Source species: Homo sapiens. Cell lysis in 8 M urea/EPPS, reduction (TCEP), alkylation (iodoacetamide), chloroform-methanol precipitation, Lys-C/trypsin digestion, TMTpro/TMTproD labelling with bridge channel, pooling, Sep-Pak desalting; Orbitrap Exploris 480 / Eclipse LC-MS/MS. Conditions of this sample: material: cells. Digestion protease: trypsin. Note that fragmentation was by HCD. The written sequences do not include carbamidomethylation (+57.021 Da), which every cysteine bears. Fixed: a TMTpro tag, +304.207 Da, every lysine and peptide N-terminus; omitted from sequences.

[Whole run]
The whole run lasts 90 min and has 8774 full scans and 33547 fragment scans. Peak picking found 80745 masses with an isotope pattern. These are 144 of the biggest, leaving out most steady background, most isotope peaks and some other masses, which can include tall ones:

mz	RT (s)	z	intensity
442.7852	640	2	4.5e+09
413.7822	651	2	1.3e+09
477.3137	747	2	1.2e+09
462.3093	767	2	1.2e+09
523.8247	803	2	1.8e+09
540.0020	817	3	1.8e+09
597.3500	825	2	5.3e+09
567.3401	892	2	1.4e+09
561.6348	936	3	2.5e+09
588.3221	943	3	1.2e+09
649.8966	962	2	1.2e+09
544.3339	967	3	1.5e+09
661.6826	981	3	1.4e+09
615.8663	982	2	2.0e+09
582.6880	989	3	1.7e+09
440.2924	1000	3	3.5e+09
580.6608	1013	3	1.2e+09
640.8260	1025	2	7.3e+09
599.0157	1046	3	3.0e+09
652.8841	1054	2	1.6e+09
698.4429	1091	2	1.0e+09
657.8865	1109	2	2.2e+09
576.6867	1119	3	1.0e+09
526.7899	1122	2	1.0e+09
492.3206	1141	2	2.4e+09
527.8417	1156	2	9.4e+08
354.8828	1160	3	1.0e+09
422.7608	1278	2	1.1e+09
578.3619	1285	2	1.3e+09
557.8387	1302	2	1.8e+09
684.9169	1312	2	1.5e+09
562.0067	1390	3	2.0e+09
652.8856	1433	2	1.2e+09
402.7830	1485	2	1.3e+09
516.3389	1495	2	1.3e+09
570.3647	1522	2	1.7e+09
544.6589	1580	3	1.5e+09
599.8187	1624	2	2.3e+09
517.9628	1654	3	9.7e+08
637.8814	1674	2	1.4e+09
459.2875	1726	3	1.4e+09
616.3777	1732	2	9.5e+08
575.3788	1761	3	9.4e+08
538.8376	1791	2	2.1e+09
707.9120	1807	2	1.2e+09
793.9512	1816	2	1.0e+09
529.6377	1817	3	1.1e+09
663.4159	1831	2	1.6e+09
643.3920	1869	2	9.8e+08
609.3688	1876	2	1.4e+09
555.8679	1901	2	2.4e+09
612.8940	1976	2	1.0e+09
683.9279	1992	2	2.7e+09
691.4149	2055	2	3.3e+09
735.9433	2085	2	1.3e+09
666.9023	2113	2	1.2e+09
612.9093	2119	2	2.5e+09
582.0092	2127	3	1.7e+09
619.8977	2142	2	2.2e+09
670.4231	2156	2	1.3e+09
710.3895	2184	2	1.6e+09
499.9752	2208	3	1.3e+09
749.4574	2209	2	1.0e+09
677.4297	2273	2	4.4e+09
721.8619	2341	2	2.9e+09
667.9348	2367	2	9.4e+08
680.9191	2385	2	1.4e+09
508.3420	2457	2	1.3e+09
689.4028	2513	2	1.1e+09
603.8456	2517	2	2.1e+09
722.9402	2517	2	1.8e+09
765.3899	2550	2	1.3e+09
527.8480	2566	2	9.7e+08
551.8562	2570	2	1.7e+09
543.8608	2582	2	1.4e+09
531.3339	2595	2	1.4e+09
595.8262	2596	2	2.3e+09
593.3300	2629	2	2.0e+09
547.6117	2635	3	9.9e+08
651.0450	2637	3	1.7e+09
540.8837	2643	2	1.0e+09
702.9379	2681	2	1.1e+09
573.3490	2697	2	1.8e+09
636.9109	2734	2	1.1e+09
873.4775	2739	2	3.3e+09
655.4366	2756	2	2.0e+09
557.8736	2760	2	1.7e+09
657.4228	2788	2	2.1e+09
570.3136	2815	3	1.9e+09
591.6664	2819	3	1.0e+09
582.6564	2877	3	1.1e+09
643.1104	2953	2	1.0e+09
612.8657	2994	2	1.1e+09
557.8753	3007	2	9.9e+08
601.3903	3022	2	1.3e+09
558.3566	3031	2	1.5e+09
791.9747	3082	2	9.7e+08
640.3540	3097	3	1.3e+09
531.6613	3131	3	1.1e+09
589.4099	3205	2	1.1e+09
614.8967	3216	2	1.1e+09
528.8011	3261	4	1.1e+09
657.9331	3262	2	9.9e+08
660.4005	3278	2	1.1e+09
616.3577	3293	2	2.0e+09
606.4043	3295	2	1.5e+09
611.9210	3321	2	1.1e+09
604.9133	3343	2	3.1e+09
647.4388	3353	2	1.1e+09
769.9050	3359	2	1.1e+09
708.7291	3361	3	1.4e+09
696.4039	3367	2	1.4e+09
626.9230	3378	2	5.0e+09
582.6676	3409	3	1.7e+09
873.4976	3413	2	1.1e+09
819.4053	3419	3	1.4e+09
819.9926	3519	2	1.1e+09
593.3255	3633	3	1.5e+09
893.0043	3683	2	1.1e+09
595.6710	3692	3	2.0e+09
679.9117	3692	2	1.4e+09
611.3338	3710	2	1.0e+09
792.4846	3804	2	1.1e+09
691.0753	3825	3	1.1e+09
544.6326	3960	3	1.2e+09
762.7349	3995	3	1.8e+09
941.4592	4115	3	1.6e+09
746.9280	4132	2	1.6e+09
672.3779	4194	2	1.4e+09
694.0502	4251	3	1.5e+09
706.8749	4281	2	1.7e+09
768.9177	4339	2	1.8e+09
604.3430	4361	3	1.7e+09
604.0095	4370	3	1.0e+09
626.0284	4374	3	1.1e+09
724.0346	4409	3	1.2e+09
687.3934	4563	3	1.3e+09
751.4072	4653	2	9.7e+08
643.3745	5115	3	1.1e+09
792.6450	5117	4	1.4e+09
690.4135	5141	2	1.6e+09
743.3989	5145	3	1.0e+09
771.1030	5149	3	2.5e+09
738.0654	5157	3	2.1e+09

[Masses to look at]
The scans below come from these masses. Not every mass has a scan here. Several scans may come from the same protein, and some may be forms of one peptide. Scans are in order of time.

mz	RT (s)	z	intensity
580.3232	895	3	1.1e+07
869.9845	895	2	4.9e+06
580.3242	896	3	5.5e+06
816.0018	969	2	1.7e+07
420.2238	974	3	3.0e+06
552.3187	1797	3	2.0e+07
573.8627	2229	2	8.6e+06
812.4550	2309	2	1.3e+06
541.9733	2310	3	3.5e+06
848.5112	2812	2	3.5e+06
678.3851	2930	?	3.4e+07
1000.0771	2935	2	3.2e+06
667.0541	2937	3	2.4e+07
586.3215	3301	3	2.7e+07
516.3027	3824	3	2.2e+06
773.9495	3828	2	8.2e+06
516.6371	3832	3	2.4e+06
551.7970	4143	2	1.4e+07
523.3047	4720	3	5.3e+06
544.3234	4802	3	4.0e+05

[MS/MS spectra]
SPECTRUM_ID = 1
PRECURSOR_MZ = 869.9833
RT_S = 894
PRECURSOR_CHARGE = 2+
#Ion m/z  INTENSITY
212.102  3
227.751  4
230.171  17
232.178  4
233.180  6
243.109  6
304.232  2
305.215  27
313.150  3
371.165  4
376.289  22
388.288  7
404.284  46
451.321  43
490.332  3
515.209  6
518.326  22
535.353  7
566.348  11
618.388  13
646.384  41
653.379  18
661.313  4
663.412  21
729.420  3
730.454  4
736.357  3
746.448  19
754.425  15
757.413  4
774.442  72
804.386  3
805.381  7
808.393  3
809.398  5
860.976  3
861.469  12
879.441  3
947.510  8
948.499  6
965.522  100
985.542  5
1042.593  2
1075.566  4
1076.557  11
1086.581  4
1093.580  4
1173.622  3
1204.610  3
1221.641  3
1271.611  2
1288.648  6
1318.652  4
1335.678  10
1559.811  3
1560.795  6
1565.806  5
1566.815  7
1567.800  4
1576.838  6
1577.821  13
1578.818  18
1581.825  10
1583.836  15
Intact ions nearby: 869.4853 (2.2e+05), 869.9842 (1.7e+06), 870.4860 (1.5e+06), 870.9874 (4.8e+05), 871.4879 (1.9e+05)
Shortlist:
- VNQQPNTSDK (confidence 99%)
Source protein: Ubiquitin carboxyl-terminal hydrolase 14 (USP14, P54578)
Identified fragments: 451.32 = y1, 566.35 = y2, 653.38 = y3, 754.43 = y4, 965.52 = y6, 1093.58 = y7, 1221.64 = y8, 1335.68 = y9, 404.28 = b1, 518.33 = b2, 646.38 = b3, 774.44 = b4, 985.54 = b6, 1086.58 = b7, 1173.62 = b8, 1288.65 = b9, 947.51 = y6-H2O, 948.50 = y6-NH3, 1075.57 = y7-H2O, 1076.56 = y7-NH3, 1204.61 = y8-NH3, 1318.65 = y9-NH3, 757.41 = b4-NH3, 1271.61 = b9-NH3, 376.29 = a1, 490.33 = a2, 618.39 = a3, 746.45 = a4, 860.98 = prec-H2O 2+, 861.47 = prec-NH3 2+, 212.10 = int(PN), 243.11 = int(NQ), 313.15 = int(PNT), 371.17 = int(NQQ), 515.21 = int(PNTSD), 305.22 = tag ion

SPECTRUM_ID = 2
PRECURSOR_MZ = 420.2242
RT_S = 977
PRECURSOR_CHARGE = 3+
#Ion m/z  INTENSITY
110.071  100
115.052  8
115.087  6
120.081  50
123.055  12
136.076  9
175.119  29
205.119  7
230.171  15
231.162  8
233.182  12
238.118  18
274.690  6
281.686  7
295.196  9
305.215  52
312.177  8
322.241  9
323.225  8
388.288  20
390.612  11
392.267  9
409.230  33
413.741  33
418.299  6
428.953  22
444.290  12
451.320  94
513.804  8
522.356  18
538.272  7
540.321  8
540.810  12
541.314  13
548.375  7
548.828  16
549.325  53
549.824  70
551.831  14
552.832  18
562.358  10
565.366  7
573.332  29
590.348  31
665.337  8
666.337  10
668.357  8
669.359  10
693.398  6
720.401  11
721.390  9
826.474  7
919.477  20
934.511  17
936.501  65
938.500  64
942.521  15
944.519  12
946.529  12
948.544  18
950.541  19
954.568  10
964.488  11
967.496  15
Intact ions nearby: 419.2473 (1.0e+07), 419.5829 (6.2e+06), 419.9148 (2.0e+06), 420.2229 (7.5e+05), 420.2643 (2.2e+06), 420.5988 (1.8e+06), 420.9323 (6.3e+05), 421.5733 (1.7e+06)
Shortlist:
- DLGMEPHR (confidence 95%)
Source protein: Proteasome subunit beta type-1 (PSMB1, P20618)
Identified fragments: 175.12 = y1, 312.18 = y2, 409.23 = y3, 205.12 = y3 2+, 538.27 = y4, 590.35 = b3, 721.39 = b4, 110.07 = imm H, 305.22 = tag ion

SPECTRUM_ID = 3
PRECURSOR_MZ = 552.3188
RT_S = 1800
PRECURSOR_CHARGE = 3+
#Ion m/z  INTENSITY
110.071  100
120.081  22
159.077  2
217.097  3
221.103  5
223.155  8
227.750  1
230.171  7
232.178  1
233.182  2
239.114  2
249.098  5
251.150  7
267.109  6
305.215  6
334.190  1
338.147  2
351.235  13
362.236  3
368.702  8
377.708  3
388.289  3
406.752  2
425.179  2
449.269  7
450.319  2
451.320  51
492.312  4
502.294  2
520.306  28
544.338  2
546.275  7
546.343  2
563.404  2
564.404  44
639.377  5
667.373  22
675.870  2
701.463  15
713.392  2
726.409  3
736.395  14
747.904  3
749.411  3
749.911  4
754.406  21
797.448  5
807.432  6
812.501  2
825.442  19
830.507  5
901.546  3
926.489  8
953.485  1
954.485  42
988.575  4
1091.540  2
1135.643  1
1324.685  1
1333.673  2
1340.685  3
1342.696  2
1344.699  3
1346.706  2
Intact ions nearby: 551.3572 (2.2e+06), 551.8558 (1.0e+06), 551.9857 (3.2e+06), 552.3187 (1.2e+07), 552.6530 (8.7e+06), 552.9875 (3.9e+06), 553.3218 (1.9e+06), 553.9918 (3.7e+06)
Shortlist:
- GSAFSAEHLK (confidence 99%)
Source protein: UV radiation resistance-associated gene protein (UVRAG, Q9P2Y5)
Identified fragments: 451.32 = y1, 564.40 = y2, 701.46 = y3, 351.24 = y3 2+, 830.51 = y4, 901.55 = y5, 988.58 = y6, 1135.64 = y7, 362.24 = b1, 449.27 = b2, 520.31 = b3, 667.37 = b4, 754.41 = b5, 825.44 = b6, 954.49 = b7, 1091.54 = b8, 546.28 = b8 2+, 812.50 = y4-H2O, 406.75 = y4-H2O 2+, 502.29 = b3-H2O, 736.40 = b5-H2O, 807.43 = b6-H2O, 492.31 = a3, 639.38 = a4, 726.41 = a5, 797.45 = a6, 926.49 = a7, 159.08 = int(SA), 223.16 = int(HL-CO), 239.11 = int(EH-CO), 249.10 = int(EH-H2O), 251.15 = int(HL), 267.11 = int(EH), 338.15 = int(AEH), 425.18 = int(SAEH), 110.07 = imm H, 120.08 = imm F, 305.22 = tag ion

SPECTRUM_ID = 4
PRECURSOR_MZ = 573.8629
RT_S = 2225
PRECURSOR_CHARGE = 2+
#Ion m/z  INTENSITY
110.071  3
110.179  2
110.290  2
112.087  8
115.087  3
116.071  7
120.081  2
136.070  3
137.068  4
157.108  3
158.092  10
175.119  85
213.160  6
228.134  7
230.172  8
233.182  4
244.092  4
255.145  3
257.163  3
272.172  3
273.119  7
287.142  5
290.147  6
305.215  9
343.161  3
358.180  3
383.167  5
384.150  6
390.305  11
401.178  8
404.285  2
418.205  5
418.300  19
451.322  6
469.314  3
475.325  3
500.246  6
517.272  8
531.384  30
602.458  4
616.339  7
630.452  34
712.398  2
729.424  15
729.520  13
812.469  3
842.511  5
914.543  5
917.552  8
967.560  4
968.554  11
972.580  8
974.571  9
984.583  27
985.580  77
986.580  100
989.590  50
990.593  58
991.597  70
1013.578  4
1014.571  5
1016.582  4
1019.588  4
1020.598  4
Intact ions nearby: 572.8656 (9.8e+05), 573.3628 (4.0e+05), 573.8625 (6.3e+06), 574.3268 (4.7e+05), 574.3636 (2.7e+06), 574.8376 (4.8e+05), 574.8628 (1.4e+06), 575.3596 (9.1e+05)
Shortlist:
- ILVVQDR (confidence 99%)
Source protein: Nucleoside diphosphate-linked moiety X motif 6 (NUDT6, P53370)
Identified fragments: 175.12 = y1, 290.15 = y2, 418.21 = y3, 517.27 = y4, 616.34 = y5, 729.42 = y6, 418.30 = b1, 531.38 = b2, 630.45 = b3, 729.52 = b4, 157.11 = y1-H2O, 158.09 = y1-NH3, 273.12 = y2-NH3, 401.18 = y3-NH3, 500.25 = y4-NH3, 712.40 = y6-NH3, 390.31 = a1, 602.46 = a3, 343.16 = int(VQD), 112.09 = imm R-NH3, 305.22 = tag ion

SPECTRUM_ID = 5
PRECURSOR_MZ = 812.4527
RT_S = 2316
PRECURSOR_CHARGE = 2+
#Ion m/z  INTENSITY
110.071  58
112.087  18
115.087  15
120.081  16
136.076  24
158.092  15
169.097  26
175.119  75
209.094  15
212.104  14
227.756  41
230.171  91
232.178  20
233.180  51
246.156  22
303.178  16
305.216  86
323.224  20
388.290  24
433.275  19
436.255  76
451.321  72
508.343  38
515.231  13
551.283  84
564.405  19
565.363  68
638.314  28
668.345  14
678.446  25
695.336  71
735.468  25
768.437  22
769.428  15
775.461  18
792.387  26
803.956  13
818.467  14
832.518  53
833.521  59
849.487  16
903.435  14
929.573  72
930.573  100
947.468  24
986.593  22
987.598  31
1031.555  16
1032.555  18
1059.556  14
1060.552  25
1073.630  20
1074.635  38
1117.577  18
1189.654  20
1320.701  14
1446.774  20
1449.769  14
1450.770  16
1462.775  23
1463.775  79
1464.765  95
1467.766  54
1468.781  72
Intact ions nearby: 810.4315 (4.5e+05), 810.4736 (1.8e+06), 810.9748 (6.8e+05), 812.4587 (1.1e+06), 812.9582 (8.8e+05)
Shortlist:
- MN[Deamidated]SGPPGLGGK (confidence 99%)
Source protein: Ribosome biogenesis regulatory protein homolog (RRS1, Q15050)
Identified fragments: 451.32 = y1, 508.34 = y2, 565.36 = y3, 678.45 = y4, 735.47 = y5, 832.52 = y6, 929.57 = y7, 986.59 = y8, 1073.63 = y9, 436.26 = b1, 551.28 = b2, 638.31 = b3, 695.34 = b4, 792.39 = b5, 1059.56 = b8, 1031.56 = a8, 305.22 = tag ion, 1032.56 = a8 13C

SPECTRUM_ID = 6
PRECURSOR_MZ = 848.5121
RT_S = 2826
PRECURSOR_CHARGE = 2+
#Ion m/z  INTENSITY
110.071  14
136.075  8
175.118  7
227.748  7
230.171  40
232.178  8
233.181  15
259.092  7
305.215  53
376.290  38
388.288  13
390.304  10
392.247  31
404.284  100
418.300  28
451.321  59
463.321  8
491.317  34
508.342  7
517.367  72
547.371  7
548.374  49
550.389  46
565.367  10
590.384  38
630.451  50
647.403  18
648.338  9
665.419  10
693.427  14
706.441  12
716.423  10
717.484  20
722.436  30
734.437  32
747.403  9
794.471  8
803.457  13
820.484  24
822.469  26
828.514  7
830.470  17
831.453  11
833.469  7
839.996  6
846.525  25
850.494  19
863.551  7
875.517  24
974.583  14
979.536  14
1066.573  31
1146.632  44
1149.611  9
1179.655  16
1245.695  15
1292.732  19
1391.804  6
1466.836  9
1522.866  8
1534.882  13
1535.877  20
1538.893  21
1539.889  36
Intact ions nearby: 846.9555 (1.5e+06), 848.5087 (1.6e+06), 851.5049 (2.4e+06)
Shortlist:
- VLLSEQGDVK (confidence 99%)
Source protein: Serine/threonine-protein kinase 26 (STK26, Q9P289) (or a close relative)
Identified fragments: 451.32 = y1, 550.39 = y2, 665.42 = y3, 722.44 = y4, 850.49 = y5, 979.54 = y6, 1066.57 = y7, 1179.66 = y8, 1292.73 = y9, 404.28 = b1, 517.37 = b2, 630.45 = b3, 717.48 = b4, 846.53 = b5, 974.58 = b6, 1146.63 = b8, 1245.70 = b9, 647.40 = y3-H2O, 833.47 = y5-NH3, 828.51 = b5-H2O, 376.29 = a1, 840.00 = prec-NH3 2+, 305.22 = tag ion

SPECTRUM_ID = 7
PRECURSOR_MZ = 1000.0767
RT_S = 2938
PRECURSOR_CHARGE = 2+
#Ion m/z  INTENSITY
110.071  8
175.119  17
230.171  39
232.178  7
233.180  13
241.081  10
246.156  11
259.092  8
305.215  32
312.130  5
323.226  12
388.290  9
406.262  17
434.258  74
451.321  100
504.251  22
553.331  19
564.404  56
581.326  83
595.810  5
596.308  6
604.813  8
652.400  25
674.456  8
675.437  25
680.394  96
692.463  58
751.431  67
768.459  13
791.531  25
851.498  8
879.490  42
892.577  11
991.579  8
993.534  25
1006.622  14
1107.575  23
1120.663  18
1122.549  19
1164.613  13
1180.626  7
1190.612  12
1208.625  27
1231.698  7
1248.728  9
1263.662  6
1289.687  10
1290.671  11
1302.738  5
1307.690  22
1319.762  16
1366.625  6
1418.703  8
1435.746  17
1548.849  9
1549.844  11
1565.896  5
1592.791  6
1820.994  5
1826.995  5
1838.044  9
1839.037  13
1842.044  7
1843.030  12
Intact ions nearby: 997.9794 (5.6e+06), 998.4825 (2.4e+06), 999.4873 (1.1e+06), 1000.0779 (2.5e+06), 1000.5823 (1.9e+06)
Shortlist:
- EFVAQNNTVQIK (confidence 99%)
Source protein: Protein VAC14 homolog (VAC14, Q08AM6)
Identified fragments: 451.32 = y1, 564.40 = y2, 692.46 = y3, 791.53 = y4, 892.58 = y5, 1006.62 = y6, 1120.66 = y7, 1248.73 = y8, 1319.76 = y9, 1565.90 = y11, 434.26 = b1, 581.33 = b2, 680.39 = b3, 751.43 = b4, 879.49 = b5, 993.53 = b6, 1107.58 = b7, 1208.63 = b8, 1307.69 = b9, 1435.75 = b10, 674.46 = y3-H2O, 675.44 = y3-NH3, 1231.70 = y8-NH3, 1302.74 = y9-NH3, 1190.61 = b8-H2O, 1289.69 = b9-H2O, 1290.67 = b9-NH3, 406.26 = a1, 553.33 = a2, 652.40 = a3, 851.50 = a5, 1180.63 = a8, 305.22 = tag ion

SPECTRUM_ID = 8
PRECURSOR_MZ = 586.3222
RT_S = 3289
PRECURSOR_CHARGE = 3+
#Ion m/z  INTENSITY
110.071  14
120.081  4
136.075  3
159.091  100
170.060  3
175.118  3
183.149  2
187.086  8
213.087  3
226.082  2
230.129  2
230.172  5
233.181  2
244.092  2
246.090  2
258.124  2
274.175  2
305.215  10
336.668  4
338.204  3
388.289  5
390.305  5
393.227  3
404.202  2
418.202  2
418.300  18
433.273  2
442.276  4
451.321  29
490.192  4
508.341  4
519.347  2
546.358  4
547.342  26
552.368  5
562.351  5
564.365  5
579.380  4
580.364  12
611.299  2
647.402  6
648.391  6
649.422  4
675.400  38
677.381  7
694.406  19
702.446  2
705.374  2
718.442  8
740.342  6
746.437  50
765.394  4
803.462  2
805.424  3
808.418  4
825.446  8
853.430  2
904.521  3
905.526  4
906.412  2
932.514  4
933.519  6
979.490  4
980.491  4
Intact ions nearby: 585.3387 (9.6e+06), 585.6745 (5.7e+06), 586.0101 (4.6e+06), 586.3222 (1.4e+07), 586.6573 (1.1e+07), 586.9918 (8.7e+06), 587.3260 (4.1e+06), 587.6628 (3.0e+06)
Shortlist:
- LEQAWMNEK (confidence 99%)
Source protein: DNA replication complex GINS protein SLD5 (GINS4, Q9BRT9)
Identified fragments: 451.32 = y1, 580.36 = y2, 694.41 = y3, 825.45 = y4, 418.30 = b1, 547.34 = b2, 675.40 = b3, 746.44 = b4, 932.51 = b5, 562.35 = y2-H2O, 677.38 = y3-NH3, 808.42 = y4-NH3, 390.31 = a1, 519.35 = a2, 647.40 = a3, 718.44 = a4, 904.52 = a5, 226.08 = int(NE-H2O), 230.13 = int(AW-CO), 244.09 = int(NE), 246.09 = int(MN), 258.12 = int(AW), 159.09 = imm W, 305.22 = tag ion

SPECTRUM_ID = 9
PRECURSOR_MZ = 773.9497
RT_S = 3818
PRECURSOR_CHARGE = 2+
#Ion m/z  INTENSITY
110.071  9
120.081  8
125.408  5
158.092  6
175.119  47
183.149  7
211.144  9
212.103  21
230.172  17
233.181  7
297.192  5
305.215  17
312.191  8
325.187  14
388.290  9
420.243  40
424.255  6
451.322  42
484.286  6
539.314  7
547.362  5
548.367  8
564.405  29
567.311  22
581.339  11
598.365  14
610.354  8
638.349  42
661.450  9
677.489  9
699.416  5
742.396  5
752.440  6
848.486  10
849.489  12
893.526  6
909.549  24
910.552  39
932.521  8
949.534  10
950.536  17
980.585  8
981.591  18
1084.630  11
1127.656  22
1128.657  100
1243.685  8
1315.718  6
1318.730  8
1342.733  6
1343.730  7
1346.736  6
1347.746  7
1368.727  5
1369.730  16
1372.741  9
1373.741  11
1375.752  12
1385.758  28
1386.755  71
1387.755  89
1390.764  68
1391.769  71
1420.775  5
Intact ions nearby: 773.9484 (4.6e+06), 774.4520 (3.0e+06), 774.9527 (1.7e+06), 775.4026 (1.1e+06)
Shortlist:
- DFAPLTPNIVR (confidence 99%)
Source protein: Protein VAC14 homolog (VAC14, Q08AM6)
Identified fragments: 175.12 = y1, 598.37 = y5, 699.42 = y6, 909.55 = y8, 980.59 = y9, 1127.66 = y10, 420.24 = b1, 567.31 = b2, 638.35 = b3, 848.49 = b5, 949.53 = b6, 158.09 = y1-NH3, 484.29 = y4-NH3, 581.34 = y5-NH3, 539.31 = a2, 610.35 = a3, 312.19 = int(PLT), 325.19 = int(PNI), 424.26 = int(PNIV), 120.08 = imm F, 305.22 = tag ion

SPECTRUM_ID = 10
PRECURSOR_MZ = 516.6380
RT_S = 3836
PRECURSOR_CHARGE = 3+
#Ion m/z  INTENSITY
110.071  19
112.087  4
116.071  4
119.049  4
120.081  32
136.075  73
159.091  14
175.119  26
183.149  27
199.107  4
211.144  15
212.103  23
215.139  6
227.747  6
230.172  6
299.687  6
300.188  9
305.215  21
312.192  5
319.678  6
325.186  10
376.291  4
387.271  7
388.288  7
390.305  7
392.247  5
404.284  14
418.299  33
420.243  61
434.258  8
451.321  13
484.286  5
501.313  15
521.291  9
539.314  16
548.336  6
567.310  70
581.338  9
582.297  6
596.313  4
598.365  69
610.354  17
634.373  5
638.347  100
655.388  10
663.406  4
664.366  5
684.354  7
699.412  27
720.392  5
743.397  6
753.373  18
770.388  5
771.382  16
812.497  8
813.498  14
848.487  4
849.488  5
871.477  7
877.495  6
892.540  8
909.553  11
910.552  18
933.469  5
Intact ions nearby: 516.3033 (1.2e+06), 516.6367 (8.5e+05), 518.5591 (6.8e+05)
Shortlist:
- DFAPLTPNIVR selected as M+1 (confidence 99%)
Source protein: Protein VAC14 homolog (VAC14, Q08AM6)
Identified fragments: 175.12 = y1, 387.27 = y3, 501.31 = y4, 598.37 = y5, 299.69 = y5 2+, 699.41 = y6, 812.50 = y7, 909.55 = y8, 420.24 = b1, 567.31 = b2, 638.35 = b3, 848.49 = b5, 484.29 = y4-NH3, 581.34 = y5-NH3, 392.25 = a1, 539.31 = a2, 610.35 = a3, 183.15 = int(PL-CO), 199.11 = int(TP), 211.14 = int(PL), 212.10 = int(PN), 215.14 = int(LT), 312.19 = int(PLT), 325.19 = int(PNI), 112.09 = imm R-NH3, 120.08 = imm F, 305.22 = tag ion, 300.19 = y5 2+ 13C, 813.50 = y7 13C, 849.49 = b5 13C, 910.55 = y8 13C

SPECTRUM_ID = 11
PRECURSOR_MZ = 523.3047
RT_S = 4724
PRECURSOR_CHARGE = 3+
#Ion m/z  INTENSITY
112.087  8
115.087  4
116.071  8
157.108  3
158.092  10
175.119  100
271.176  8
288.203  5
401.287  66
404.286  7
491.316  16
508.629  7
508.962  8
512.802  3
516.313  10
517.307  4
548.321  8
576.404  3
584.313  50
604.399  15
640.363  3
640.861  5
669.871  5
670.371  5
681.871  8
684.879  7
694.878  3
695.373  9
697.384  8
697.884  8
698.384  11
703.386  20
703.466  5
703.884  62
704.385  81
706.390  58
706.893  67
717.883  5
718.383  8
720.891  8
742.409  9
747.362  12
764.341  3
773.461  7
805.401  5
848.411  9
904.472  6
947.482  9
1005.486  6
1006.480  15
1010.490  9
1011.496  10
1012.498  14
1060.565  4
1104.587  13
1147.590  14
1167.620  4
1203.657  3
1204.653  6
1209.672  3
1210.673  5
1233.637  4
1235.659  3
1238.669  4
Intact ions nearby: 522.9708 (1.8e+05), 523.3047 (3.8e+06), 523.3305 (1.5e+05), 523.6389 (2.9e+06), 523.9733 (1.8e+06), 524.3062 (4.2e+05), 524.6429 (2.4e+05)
Shortlist:
- VSIVTPEDILR and a sodium ion in place of a proton (+21.982 Da), position not fixed by the fragments (confidence 90%)
Source protein: Ubiquitin carboxyl-terminal hydrolase 14 (USP14, P54578)
Identified fragments: 175.12 = y1, 288.20 = y2, 401.29 = y3, 516.31 = y4, 404.29 = b1, 491.32 = b2, 604.40 = b3, 703.47 = b4, 1167.62 = b8, 157.11 = y1-H2O, 158.09 = y1-NH3, 271.18 = y2-NH3, 747.36 = y6-NH3, 848.41 = y7-NH3, 947.48 = y8-NH3, 1060.57 = y9-NH3, 1147.59 = y10-NH3, 576.40 = a3, 517.31 = prec-H2O 3+, 112.09 = imm R-NH3

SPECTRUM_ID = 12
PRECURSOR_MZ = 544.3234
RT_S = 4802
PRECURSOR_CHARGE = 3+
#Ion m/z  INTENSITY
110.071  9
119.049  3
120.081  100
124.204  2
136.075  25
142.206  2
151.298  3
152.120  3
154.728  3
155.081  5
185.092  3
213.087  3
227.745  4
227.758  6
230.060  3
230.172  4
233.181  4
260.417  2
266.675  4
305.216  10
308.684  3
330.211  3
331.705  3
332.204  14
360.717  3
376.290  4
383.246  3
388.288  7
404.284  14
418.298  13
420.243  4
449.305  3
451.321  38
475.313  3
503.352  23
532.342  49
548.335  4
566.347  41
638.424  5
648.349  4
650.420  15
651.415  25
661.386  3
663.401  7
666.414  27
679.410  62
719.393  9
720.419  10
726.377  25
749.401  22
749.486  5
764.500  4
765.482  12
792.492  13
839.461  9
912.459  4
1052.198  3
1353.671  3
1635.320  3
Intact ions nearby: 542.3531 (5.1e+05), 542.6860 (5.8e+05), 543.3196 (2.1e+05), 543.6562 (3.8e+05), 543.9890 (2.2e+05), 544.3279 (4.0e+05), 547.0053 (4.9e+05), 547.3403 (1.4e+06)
Shortlist:
- LNFILCDK (confidence 99%)
Source protein: Checkpoint protein HUS1 (HUS1, O60921)
Identified fragments: 451.32 = y1, 566.35 = y2, 726.38 = y3, 839.46 = y4, 418.30 = b1, 532.34 = b2, 679.41 = b3, 792.49 = b4, 548.34 = y2-H2O, 651.42 = a3, 764.50 = a4, 120.08 = imm F, 305.22 = tag ion

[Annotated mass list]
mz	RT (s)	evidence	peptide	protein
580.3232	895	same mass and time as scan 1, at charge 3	VNQQPNTSDK	USP14
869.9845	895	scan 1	VNQQPNTSDK	USP14
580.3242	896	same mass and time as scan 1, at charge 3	VNQQPNTSDK	USP14
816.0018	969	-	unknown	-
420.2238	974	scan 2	DLGMEPHR	PSMB1
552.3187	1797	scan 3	GSAFSAEHLK	UVRAG
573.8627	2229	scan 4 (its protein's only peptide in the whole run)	ILVVQDR	NUDT6 (rests on one peptide)
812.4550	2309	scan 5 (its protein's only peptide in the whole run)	MN[Deamidated]SGPPGLGGK	RRS1 (rests on one peptide)
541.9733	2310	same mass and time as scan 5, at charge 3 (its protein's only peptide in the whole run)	MN[Deamidated]SGPPGLGGK	RRS1 (rests on one peptide)
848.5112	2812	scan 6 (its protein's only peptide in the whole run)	VLLSEQGDVK	STK26 (or a close relative) (rests on one peptide)
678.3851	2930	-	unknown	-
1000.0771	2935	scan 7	EFVAQNNTVQIK	VAC14
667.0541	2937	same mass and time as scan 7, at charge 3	EFVAQNNTVQIK	VAC14
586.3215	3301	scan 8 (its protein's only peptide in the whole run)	LEQAWMNEK	GINS4 (rests on one peptide)
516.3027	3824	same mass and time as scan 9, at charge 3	DFAPLTPNIVR	VAC14
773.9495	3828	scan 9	DFAPLTPNIVR	VAC14
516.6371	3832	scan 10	DFAPLTPNIVR selected as M+1	VAC14
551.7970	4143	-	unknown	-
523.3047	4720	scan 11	VSIVTPEDILR with a sodium ion in place of a proton (+21.982 Da) (unlocalised)	USP14
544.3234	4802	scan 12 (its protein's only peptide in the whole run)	LNFILCDK	HUS1 (rests on one peptide)

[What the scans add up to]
- Scans 1 and 11: 2 peptides of Ubiquitin carboxyl-terminal hydrolase 14 (USP14, P54578). These scans cover residues 382-391 and 455-465 of its 494 residues.
- Scans 7, 9 and 10: 2 peptides of Protein VAC14 homolog (VAC14, Q08AM6). These scans cover residues 6-16 and 39-50 of its 782 residues.